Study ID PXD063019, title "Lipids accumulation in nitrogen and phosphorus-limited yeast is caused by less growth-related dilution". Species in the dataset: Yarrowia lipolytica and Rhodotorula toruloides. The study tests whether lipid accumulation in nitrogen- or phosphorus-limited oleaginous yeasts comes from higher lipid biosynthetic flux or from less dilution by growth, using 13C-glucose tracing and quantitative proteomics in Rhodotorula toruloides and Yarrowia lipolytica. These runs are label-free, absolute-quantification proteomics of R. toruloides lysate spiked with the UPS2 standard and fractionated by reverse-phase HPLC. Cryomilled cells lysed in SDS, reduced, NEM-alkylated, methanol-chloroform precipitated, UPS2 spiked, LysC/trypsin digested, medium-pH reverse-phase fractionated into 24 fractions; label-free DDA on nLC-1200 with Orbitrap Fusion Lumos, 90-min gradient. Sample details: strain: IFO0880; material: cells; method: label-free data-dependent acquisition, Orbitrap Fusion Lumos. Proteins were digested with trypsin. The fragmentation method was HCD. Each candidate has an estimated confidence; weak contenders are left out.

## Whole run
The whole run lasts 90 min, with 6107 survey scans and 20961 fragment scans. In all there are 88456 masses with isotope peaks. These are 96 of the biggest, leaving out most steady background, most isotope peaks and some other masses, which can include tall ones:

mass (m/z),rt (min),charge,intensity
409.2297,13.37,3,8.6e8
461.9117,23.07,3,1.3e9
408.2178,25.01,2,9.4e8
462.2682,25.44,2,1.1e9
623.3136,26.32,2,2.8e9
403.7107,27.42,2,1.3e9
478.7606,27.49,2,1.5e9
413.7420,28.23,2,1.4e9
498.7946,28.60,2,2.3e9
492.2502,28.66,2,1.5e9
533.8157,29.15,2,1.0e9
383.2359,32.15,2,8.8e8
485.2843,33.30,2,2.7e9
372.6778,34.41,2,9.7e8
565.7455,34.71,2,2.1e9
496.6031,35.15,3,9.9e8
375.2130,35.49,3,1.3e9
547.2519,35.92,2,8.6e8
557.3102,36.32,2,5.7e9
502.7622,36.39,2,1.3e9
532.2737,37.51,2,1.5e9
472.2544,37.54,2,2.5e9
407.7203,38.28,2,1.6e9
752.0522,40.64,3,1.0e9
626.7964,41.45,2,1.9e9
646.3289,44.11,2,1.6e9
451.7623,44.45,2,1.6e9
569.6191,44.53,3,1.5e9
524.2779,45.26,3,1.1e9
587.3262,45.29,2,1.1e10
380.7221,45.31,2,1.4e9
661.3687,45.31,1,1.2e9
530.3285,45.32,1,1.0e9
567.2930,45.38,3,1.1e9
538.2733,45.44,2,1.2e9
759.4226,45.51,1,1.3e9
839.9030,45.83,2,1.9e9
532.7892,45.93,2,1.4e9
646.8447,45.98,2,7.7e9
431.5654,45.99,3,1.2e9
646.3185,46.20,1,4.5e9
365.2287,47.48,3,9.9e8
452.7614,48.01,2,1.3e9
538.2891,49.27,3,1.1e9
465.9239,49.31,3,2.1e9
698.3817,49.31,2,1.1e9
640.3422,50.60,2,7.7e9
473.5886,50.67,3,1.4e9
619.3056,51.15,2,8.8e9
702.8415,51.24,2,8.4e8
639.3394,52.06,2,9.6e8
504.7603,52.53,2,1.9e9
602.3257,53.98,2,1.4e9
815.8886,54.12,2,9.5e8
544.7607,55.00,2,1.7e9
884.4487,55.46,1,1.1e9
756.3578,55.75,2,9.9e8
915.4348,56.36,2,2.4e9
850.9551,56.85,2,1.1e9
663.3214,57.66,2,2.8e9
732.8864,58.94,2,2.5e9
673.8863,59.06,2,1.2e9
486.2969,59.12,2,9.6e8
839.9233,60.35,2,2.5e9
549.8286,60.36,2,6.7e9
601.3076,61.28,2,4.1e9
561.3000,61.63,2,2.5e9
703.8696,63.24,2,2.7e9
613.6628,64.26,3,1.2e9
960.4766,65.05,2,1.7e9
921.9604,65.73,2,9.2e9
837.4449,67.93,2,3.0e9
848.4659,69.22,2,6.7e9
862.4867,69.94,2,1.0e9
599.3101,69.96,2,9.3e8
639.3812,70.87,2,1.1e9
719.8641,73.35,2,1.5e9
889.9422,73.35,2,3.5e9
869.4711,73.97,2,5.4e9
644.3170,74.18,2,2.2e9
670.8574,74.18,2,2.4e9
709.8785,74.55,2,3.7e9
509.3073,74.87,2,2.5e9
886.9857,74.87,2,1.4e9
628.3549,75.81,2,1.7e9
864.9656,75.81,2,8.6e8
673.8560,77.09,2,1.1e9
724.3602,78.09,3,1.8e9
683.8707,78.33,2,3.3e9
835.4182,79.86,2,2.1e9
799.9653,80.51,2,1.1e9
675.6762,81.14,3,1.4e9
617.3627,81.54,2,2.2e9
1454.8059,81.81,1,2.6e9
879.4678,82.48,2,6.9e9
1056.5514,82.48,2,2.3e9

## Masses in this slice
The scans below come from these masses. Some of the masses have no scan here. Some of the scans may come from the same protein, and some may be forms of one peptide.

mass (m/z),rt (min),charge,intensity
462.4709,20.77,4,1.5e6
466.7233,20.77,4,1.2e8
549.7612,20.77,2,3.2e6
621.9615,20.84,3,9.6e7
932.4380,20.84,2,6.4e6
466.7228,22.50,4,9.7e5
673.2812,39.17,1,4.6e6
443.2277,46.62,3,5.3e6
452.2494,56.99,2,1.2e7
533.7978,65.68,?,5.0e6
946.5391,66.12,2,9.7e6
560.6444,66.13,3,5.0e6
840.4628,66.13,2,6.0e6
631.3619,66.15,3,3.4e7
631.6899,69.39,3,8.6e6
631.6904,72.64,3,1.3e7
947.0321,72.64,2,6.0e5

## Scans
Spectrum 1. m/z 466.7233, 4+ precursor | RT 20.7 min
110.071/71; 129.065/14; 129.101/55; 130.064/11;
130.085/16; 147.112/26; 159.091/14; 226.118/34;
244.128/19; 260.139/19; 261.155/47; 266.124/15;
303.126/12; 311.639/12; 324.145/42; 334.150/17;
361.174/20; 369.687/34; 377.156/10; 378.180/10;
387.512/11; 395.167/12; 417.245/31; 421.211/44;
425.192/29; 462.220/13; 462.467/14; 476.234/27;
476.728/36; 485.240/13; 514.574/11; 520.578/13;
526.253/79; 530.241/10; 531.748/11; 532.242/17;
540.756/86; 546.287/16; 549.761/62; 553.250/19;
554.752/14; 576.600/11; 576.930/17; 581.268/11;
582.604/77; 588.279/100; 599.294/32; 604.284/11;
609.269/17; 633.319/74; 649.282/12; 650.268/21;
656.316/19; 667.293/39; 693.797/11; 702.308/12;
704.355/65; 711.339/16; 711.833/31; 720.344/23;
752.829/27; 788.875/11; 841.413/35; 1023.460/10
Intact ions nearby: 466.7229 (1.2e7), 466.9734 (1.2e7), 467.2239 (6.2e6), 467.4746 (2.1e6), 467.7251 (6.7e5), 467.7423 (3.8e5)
Fragment annotation: y15^3+ 588.279 | y10-H2O^2+ 540.756 | y14^3+ 526.253 | y6 633.319 | Imm-H 110.071 | y7 704.355 | y10^2+ 549.761 | y1-H2O 129.101 | y2 261.155 | y8^2+ 421.211 | internal WH 324.145 | b5 667.293 | y9-NH3^2+ 476.728 | y8 841.413 | y11^2+ 599.294 | y13-NH3^2+ 711.833 | y4 417.245 | b3 425.192 | y9-H2O^2+ 476.234 | b13^2+ 752.829 | y1 147.112 | y13^2+ 720.344 | b5-NH3 650.268 | b4 553.250 | a2 260.139 | y12^2+ 656.316 | y2-NH3 244.128 | b5^2+ 334.150 | y1-NH3 130.085 | y13-H2O^2+ 711.339 | y5 546.287 | internal HQ 266.124 | Imm-W 159.091 | prec-NH3^4+ 462.467 | y9^2+ 485.240 | prec-H2O^4+ 462.220 | b5-H2O 649.282 | internal EQH 395.167 | b9^3+ 387.512 | y14^2+ 788.875 | b8 1023.460 | internal EQH-H2O 377.156
Best candidate: TWHQNVEQHASEGVNK
How sure: 99%
From: Ras-related protein Rab-8A (Rt10032_c11g4598, A0A511KJM0)

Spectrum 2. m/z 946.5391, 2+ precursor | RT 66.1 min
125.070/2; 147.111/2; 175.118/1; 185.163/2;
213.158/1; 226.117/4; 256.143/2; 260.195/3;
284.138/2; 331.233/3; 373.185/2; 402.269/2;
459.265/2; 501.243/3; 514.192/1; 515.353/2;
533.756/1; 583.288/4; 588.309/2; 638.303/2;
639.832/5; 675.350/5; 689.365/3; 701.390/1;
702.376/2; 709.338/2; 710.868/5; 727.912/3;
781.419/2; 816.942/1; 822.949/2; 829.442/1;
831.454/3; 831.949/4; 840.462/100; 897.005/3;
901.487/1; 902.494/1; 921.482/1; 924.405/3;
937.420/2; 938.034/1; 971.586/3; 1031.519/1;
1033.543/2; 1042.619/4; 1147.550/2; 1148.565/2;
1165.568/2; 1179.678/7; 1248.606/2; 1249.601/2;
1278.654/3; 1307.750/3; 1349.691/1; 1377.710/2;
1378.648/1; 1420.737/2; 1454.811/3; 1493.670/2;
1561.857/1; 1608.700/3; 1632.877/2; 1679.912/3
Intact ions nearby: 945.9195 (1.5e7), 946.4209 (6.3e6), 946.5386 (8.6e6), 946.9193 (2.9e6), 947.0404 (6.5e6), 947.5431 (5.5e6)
Fragment annotation: y16^2+ 840.462 | y12 1179.678 | b12^2+ 639.832 | y11 1042.619 | internal PQ 226.117 | y16-NH3^2+ 831.949 | y10 971.586 | y17^2+ 897.005 | b13^2+ 689.365 | internal PQFQ 501.243 | y2 260.195 | y3 331.233 | b12 1278.654 | y16 1679.912 | y14 1454.811 | y13 1307.750 | y14^2+ 727.912 | y16-H2O^2+ 831.454 | y4 402.269 | internal PQF 373.185 | b13 1377.710 | a2 185.163 | y5 515.353 | b15^2+ 781.419 | b16 1632.877 | internal PQFQH 638.303 | y1 147.111 | internal PQFQHA 709.338 | prec-NH3^2+ 938.034 | b15 1561.857 | b16^2+ 816.942 | b8 921.482 | b2 213.158
Best candidate: VIPQFQHANGSVVLAAIK
How sure: 99%
From: AP complex subunit beta (RHTO0S_17e00188g, A0A061BE65)

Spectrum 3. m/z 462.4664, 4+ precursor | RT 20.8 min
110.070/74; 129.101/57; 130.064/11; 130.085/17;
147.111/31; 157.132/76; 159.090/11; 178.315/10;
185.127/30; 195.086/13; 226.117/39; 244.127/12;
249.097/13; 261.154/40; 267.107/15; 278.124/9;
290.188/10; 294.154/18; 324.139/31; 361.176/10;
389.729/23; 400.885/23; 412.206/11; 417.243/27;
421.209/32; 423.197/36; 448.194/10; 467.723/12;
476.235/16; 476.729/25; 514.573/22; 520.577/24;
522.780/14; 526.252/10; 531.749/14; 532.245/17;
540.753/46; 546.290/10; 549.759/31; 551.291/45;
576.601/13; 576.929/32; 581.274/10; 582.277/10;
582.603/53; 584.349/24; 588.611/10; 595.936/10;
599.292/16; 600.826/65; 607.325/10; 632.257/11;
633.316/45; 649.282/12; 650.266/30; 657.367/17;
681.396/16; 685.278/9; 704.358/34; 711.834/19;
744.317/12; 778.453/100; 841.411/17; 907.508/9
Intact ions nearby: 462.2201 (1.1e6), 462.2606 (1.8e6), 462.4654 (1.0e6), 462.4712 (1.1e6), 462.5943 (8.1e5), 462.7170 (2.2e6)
Fragment annotation: Imm-H 110.070 | y1-H2O 129.101 | y15^3+ 582.603 | y10-H2O^2+ 540.753 | y6 633.316 | y2 261.154 | y7 704.358 | y8^2+ 421.209 | y10^2+ 549.759 | y1 147.111 | b5 650.266 | y4 417.243 | y9-NH3^2+ 476.729 | y14^3+ 520.577 | y13^2+ 711.834 | y8 841.411 | y1-NH3 130.085 | y11^2+ 599.292 | y9-H2O^2+ 476.235 | y2-NH3 244.127 | b13^2+ 744.317 | Imm-W 159.090 | y8-H2O^2+ 412.206 | b5-H2O 632.257 | y5 546.290
Best candidate: TWHQN[Ammonia-loss]VEQHASEGVNK
How sure: 45%
Runners-up: TWHQ[Ammonia-loss]NVEQHASEGVNK, 30%; other, 25%
The doubt is over which residue is modified.
From: Ras-related protein Rab-8A (Rt10032_c11g4598, A0A511KJM0), if the peptide is right

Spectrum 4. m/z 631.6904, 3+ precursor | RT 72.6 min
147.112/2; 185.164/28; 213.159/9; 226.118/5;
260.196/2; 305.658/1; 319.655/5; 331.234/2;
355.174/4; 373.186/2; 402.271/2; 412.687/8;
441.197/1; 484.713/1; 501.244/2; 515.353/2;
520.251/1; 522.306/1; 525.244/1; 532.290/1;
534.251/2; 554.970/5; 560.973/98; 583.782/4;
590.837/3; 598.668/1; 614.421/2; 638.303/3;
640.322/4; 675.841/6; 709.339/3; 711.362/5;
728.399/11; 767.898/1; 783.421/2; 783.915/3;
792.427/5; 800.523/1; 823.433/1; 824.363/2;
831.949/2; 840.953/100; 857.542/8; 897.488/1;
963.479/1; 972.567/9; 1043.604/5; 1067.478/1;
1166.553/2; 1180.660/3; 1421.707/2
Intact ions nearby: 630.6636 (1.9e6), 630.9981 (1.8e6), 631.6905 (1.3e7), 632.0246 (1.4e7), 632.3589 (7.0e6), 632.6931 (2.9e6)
Compared with scan 2, this peptide measures about 0.99 Da heavier. The peaks in common include that scan's b2, y1, y2, y3, y4 and y5. Shifted by that mass, divided by the ion's charge: scan 2's b12^2+ to 640.322, y10 to 972.567, y11 to 1043.604, y12 to 1180.660, y14^2+ to 728.399.
Fragment annotation: y16^2+ 840.953 | y16^3+ 560.973 | a2 185.164 | y14^2+ 728.399 | b2 213.159 | y10 972.567 | y9 857.542 | internal PQ 226.118 | y11 1043.604 | y15^2+ 792.427 | b12^2+ 640.322 | internal PQFQH 638.303 | y12 1180.660 | y12^2+ 590.837 | internal PQFQHA 709.339 | y15-NH3^2+ 783.915 | y6 614.421 | y1 147.112 | y15-H2O^2+ 783.421 | y5 515.353 | y2 260.196 | internal PQFQ 501.244 | y16-H2O^2+ 831.949 | y4 402.271 | internal PQF 373.186 | y3 331.234 | y8 800.523 | y17^3+ 598.668 | y17^2+ 897.488 | y11^2+ 522.306
Best candidate: VIPQFQHAN[Deamidated]GSVVLAAIK
How sure: 99%
From: AP complex subunit beta (RHTO0S_17e00188g, A0A061BE65)

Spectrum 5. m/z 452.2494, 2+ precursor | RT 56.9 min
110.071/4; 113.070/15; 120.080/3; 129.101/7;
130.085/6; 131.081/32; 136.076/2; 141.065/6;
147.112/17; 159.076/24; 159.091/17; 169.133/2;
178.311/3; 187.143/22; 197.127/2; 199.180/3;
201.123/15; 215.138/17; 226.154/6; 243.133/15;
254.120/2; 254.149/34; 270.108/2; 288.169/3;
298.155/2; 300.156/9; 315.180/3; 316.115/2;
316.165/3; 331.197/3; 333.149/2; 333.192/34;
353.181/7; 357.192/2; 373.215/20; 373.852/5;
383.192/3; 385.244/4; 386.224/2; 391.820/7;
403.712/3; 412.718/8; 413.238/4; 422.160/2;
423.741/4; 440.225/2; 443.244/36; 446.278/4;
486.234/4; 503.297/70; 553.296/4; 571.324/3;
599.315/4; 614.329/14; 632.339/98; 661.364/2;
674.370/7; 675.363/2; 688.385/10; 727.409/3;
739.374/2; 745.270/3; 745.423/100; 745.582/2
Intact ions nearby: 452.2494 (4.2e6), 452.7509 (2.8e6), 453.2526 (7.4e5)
Fragment annotation: y6 745.423 | y5 632.339 | y4 503.297 | prec-H2O^2+ 443.244 | b3-H2O 254.149 | y2 333.192 | a2 131.081 | b2 159.076 | internal TL-CO 187.143 | y6^2+ 373.215 | Imm-W 159.091 | y1 147.112 | internal TL 215.138 | internal LE 243.133 | y5-H2O 614.329 | internal LEG 300.156 | y1-H2O 129.101 | b2-H2O 141.065 | y1-NH3 130.085 | internal EGLW 486.234 | b6-H2O 553.296 | y3 446.278 | internal LEGL 413.238 | y7^2+ 423.741 | y2-NH3 316.165 | b4-H2O 383.192 | y2-H2O 315.180 | y6-H2O 727.409 | internal TL-H2O 197.127 | internal GLW 357.192 | b7-H2O 739.374
Best candidate: GTLEGLWK
How sure: 99%
From: Phospholipid-transporting ATPase (Rt10032_c19g6151, A0A511KRH8)

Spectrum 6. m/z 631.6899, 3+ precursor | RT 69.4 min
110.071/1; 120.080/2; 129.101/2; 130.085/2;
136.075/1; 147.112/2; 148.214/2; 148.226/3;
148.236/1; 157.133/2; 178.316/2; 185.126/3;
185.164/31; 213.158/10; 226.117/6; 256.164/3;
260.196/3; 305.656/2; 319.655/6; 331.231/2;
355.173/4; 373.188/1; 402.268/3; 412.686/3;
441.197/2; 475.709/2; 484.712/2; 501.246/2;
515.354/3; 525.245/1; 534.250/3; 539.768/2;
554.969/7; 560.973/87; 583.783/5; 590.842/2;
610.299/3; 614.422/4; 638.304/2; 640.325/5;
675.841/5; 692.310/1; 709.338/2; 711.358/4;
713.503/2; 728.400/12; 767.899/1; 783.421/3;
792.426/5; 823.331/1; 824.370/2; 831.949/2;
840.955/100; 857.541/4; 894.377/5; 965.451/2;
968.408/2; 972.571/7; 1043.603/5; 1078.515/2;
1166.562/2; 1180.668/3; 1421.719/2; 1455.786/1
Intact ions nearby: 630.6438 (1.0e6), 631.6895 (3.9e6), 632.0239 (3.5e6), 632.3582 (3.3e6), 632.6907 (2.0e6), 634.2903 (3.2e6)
Same precursor as scan 4, but 3 min earlier. The peaks in common include scan 4's y10, y11, y12, y12^2+, y14^2+, y15^2+, y16^2+ and y16^3+.
Fragment annotation: y16^2+ 840.955 | y16^3+ 560.973 | a2 185.164 | y14^2+ 728.400 | b2 213.158 | y10 972.571 | internal PQ 226.117 | y15^2+ 792.426 | b12^2+ 640.325 | y11 1043.603 | y9 857.541 | y6 614.422 | y2 260.196 | y5 515.354 | y12 1180.668 | internal LAA 256.164 | internal LA 185.126 | y15-H2O^2+ 783.421 | y4 402.268 | y1 147.112 | internal PQFQ 501.246 | internal PQFQH 638.304 | y12^2+ 590.842 | internal LA-CO 157.133 | y1-H2O 129.101 | y3 331.231 | y16-H2O^2+ 831.949 | y7 713.503 | internal PQFQHA 709.338 | y1-NH3 130.085 | Imm-F 120.080 | y14 1455.786 | Imm-H 110.071 | internal PQF 373.188
Best candidate: VIPQFQHAN[Deamidated]GSVVLAAIK
How sure: 99%
From: AP complex subunit beta (RHTO0S_17e00188g, A0A061BE65)

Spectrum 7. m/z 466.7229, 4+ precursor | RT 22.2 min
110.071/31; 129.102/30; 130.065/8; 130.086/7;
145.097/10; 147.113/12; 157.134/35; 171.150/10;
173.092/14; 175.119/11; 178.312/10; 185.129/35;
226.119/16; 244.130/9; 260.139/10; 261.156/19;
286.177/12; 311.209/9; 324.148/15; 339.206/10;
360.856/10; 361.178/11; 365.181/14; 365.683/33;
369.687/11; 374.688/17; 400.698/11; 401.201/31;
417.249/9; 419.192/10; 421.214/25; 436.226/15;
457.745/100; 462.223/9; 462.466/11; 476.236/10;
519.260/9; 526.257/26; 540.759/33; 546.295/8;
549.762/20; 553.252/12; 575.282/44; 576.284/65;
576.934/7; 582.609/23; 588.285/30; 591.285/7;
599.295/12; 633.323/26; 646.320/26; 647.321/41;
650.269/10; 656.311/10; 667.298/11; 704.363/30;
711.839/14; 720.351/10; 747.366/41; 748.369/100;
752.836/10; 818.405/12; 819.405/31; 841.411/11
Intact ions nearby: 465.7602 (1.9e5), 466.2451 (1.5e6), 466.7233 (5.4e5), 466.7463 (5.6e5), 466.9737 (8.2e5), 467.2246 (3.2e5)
The same precursor as scan 1, but 2 min later. Recurring here: that scan's y8, y8^2+, y10^2+, y11^2+, y12^2+, y13^2+, y14^3+ and y15^3+.
Fragment annotation: y12-H2O^2+ 647.321 | y10-H2O^2+ 540.759 | Imm-H 110.071 | y15^3+ 588.285 | y7 704.363 | y1-H2O 129.102 | y6 633.323 | y14^3+ 526.257 | y8^2+ 421.214 | y10^2+ 549.762 | y2 261.156 | y13-NH3^2+ 711.839 | y11^2+ 599.295 | b4 553.252 | y1 147.113 | prec-NH3^4+ 462.466 | y8 841.411 | b5 667.298 | b5-NH3 650.269 | b13^2+ 752.836 | a2 260.139 | y12^2+ 656.311 | y9-H2O^2+ 476.236 | y13^2+ 720.351 | prec-H2O^4+ 462.223 | y2-NH3 244.130 | y4 417.249 | y5 546.295 | y1-NH3 130.086
Best candidate: TWHQNVEQHASEGVNK
How sure: 99%
From: Ras-related protein Rab-8A (Rt10032_c11g4598, A0A511KJM0)

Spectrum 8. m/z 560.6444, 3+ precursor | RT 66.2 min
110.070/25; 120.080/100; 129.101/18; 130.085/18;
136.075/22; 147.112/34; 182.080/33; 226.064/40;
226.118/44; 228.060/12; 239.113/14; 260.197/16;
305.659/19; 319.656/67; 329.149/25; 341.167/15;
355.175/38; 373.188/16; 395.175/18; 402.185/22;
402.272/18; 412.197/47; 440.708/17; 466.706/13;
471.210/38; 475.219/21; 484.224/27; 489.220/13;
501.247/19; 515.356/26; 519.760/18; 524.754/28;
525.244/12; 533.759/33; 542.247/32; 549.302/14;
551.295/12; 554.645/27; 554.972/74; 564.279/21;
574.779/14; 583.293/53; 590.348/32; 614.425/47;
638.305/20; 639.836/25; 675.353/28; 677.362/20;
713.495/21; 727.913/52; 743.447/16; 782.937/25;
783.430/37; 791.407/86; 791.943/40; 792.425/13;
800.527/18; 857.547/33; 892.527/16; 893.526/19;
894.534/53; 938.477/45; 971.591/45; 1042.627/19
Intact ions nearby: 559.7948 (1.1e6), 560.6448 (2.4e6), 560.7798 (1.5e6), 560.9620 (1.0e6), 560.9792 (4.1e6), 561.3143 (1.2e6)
Compared with scan 2, this peptide measures about 212.15 Da lighter. The two peak together, so the shorter may have broken off the longer in the ion source. The peaks in common include that scan's y1, y2, y4, y5, y10, y11 and y14^2+. Shifted by that mass, divided by the ion's charge: scan 2's b12^2+ to 533.759 (b10^2+ here), b13^2+ to 583.293 (b11^2+ here), b15^2+ to 675.353 (b13^2+ here).
Fragment annotation: Imm-F 120.080 | prec-NH3^3+ 554.972 | b5^2+ 319.656 | b11^2+ 583.293 | y14^2+ 727.913 | b7^2+ 412.197 | y6 614.425 | y10 971.591 | b2 226.118 | y15^2+ 791.943 | b6^2+ 355.175 | y15-NH3^2+ 783.430 | y1 147.112 | y9 857.547 | b10^2+ 533.759 | y12^2+ 590.348 | b13^2+ 675.353 | b10-H2O^2+ 524.754 | prec-H2O^3+ 554.645 | b9^2+ 484.224 | y5 515.356 | Imm-H 110.070 | y15-H2O^2+ 782.937 | b12^2+ 639.836 | y7 713.495 | b9-H2O^2+ 475.219 | b5 638.305 | y11 1042.627 | b4 501.247 | y4 402.272 | y1-H2O 129.101 | y1-NH3 130.085 | y8 800.527 | b8^2+ 440.708 | b3 373.188 | y2 260.197 | b11-NH3^2+ 574.779 | b10-NH3^2+ 525.244
Best candidate: PQFQHANGSVVLAAIK
How sure: 99%
From: AP complex subunit beta (RHTO0S_17e00188g, A0A061BE65)

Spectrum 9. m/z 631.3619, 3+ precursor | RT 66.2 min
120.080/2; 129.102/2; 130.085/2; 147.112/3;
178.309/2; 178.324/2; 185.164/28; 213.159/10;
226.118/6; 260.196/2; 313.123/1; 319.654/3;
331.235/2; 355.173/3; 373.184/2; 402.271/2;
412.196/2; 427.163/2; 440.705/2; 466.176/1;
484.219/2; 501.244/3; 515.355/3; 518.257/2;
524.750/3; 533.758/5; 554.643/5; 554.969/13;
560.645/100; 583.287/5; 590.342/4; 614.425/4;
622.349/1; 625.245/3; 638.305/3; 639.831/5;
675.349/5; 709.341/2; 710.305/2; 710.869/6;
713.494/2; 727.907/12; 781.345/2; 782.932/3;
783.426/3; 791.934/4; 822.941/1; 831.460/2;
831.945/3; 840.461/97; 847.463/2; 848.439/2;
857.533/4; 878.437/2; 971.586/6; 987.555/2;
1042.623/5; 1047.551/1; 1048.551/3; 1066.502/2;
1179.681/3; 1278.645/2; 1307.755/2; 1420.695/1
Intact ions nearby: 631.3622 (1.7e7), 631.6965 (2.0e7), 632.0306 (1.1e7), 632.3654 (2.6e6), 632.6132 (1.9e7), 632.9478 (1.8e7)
Same neutral mass as scan 2, in a different charge state and at about the same time. Shared peaks include that scan's y4, y5, y10, y11, y12, y13, y14^2+ and y16^2+.
Fragment annotation: y16^3+ 560.645 | y16^2+ 840.461 | a2 185.164 | y14^2+ 727.907 | b2 213.159 | y10 971.586 | internal PQ 226.118 | b12^2+ 639.831 | y11 1042.623 | y12^2+ 590.342 | y15^2+ 791.934 | y6 614.425 | y9 857.533 | y15-NH3^2+ 783.426 | y1 147.112 | y16-NH3^2+ 831.945 | internal PQFQ 501.244 | internal PQFQH 638.305 | y12 1179.681 | y15-H2O^2+ 782.932 | y5 515.355 | y7 713.494 | internal PQF 373.184 | Imm-F 120.080 | y2 260.196 | y3 331.235 | internal PQFQHA 709.341 | y13 1307.755 | y4 402.271 | y16-H2O^2+ 831.460 | y1-H2O 129.102 | b12 1278.645 | y1-NH3 130.085
Best candidate: VIPQFQHANGSVVLAAIK
How sure: 99%
From: AP complex subunit beta (RHTO0S_17e00188g, A0A061BE65)

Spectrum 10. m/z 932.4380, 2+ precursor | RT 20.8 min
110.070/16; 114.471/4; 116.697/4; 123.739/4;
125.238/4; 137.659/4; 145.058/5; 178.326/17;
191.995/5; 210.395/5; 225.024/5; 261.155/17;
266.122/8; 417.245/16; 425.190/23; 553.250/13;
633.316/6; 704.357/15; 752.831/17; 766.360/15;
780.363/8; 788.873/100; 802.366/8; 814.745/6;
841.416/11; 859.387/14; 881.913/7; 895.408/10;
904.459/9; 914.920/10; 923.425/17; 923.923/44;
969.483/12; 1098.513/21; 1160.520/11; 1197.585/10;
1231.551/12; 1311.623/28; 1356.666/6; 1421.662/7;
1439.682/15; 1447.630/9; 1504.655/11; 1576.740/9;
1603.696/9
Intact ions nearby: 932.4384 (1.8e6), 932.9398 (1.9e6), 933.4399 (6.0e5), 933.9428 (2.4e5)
The same neutral mass as scan 7, in a different charge state. Recurring here: that scan's b4, b13^2+, y2, y4, y6, y7 and y8.
Fragment annotation: y14^2+ 788.873 | prec-NH3^2+ 923.923 | y12 1311.623 | b3 425.190 | y10 1098.513 | b13^2+ 752.831 | y2 261.155 | prec-H2O^2+ 923.425 | y4 417.245 | Imm-H 110.070 | y7 704.357 | y13 1439.682 | b6 766.360 | b15^2+ 859.387 | b4 553.250 | y9 969.483 | b10 1231.551 | b13 1504.655 | y8 841.416 | b9 1160.520 | y11 1197.585 | b7 895.408 | b14 1603.696 | y14 1576.740 | b12 1447.630 | b14^2+ 802.366 | y14-NH3^2+ 780.363 | internal HQ 266.122 | y13-H2O 1421.662 | y15^2+ 881.913 | y6 633.316
Best candidate: TWHQNVEQHASEGVNK
How sure: 99%
From: Ras-related protein Rab-8A (Rt10032_c11g4598, A0A511KJM0)

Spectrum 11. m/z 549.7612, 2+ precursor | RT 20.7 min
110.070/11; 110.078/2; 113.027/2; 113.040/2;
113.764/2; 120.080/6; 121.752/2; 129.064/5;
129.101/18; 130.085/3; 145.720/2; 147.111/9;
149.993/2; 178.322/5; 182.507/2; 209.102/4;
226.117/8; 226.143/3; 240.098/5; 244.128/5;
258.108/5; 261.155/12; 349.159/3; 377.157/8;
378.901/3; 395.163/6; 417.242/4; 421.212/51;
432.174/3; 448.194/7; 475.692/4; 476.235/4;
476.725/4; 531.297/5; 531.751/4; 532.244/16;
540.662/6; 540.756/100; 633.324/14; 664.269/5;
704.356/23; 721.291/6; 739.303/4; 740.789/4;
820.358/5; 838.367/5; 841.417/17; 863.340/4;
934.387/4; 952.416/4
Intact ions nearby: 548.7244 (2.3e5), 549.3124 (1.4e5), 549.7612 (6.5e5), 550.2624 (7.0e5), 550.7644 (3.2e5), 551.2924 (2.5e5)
Against scan 10, this peptide measures about 765.35 Da lighter. The peaks in common include that scan's y2, y4, y6, y7 and y8. Shifted by that mass: scan 10's b9 to 395.163 (b3 here), b13 to 739.303 (b7 here).
Fragment annotation: prec-H2O^2+ 540.756 | y8^2+ 421.212 | y7 704.356 | y1-H2O 129.101 | y8 841.417 | y6 633.324 | y2 261.155 | Imm-H 110.070 | y1 147.111 | b3-H2O 377.157 | b4-H2O 448.194 | b3 395.163 | b7-H2O 721.291 | b2 258.108 | b8-H2O 820.358 | y2-NH3 244.128 | b6-H2O 664.269 | b2-H2O 240.098 | b8 838.367 | b7 739.303 | b9-H2O 934.387 | b9 952.416 | y9-H2O^2+ 476.235 | internal HA 209.102 | y9-NH3^2+ 476.725 | y4 417.242 | y1-NH3 130.085
Best candidate: EQHASEGVNK
How sure: 99%
From: Ras-related protein Rab-8A (Rt10032_c11g4598, A0A511KJM0)

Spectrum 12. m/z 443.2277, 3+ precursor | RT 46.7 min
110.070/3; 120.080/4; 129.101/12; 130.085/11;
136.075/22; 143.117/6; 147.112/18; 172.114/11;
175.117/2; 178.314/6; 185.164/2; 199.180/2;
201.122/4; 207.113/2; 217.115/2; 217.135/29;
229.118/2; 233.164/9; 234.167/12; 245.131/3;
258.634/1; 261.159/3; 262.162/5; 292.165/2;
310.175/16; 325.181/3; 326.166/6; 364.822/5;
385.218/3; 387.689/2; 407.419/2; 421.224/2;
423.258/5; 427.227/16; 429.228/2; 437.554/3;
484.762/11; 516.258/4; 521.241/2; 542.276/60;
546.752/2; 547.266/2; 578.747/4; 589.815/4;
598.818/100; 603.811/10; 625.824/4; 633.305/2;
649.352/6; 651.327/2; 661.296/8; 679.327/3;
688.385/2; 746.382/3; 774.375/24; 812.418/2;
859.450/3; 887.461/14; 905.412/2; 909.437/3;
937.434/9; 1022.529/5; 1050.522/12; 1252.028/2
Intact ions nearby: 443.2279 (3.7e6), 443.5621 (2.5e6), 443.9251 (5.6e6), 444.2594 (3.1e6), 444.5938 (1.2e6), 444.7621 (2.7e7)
Fragment annotation: y9^2+ 598.818 | y8^2+ 542.276 | a2 217.135 | Imm-Y 136.075 | y1 147.112 | y2 310.175 | y1-H2O 129.101 | y1-NH3 130.085 | y7^2+ 484.762 | y5 649.352 | y3 423.258 | internal LD-CO 201.122 | b4 516.258 | y9-H2O^2+ 589.815 | b5 679.327 | internal LDR 385.218 | b2 245.131 | prec-NH3^3+ 437.554 | y5^2+ 325.181 | b7 905.412 | y6 812.418 | internal LD 229.118 | y2-H2O 292.165 | a5 651.327 | b4^2+ 258.634
Best candidate: MLDRYPELYK
How sure: 99%
From: Phospholipid-transporting ATPase (Rt10032_c19g6151, A0A511KRH8)

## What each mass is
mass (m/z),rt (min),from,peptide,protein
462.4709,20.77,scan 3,TWHQN[Ammonia-loss]VEQHASEGVNK (only a guess),"Ras-related protein Rab-8A (A0A511KJM0), if the peptide is right"
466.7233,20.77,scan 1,TWHQNVEQHASEGVNK,Ras-related protein Rab-8A (A0A511KJM0)
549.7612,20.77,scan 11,EQHASEGVNK,Ras-related protein Rab-8A (A0A511KJM0)
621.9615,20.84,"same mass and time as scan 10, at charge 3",TWHQNVEQHASEGVNK,Ras-related protein Rab-8A (A0A511KJM0)
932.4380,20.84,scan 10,TWHQNVEQHASEGVNK,Ras-related protein Rab-8A (A0A511KJM0)
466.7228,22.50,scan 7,TWHQNVEQHASEGVNK,Ras-related protein Rab-8A (A0A511KJM0)
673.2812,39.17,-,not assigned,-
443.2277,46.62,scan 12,MLDRYPELYK,Phospholipid-transporting ATPase (A0A511KRH8)
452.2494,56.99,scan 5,GTLEGLWK,Phospholipid-transporting ATPase (A0A511KRH8)
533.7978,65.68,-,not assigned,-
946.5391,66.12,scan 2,VIPQFQHANGSVVLAAIK,AP complex subunit beta (A0A061BE65)
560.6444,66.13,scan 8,PQFQHANGSVVLAAIK,AP complex subunit beta (A0A061BE65)
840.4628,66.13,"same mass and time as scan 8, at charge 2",PQFQHANGSVVLAAIK,AP complex subunit beta (A0A061BE65)
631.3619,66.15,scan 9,VIPQFQHANGSVVLAAIK,AP complex subunit beta (A0A061BE65)
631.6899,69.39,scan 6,VIPQFQHAN[Deamidated]GSVVLAAIK,AP complex subunit beta (A0A061BE65)
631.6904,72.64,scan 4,VIPQFQHAN[Deamidated]GSVVLAAIK,AP complex subunit beta (A0A061BE65)
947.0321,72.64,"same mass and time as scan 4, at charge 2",VIPQFQHAN[Deamidated]GSVVLAAIK,AP complex subunit beta (A0A061BE65)

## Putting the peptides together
- Scans 1, 7, 10 and 11: 2 peptides of Ras-related protein Rab-8A (Rt10032_c11g4598, A0A511KJM0). These scans cover residues 104-119 of its 215 residues. Scan 3 may belong here too.
- Scans 2, 4, 6, 8 and 9: 2 peptides of AP complex subunit beta (RHTO0S_17e00188g, A0A061BE65). These scans cover residues 244-261 of its 709 residues.
- Scans 5 and 12: 2 peptides of Phospholipid-transporting ATPase (Rt10032_c19g6151, A0A511KRH8). These scans cover residues 185-192 and 1096-1105 of its 1330 residues.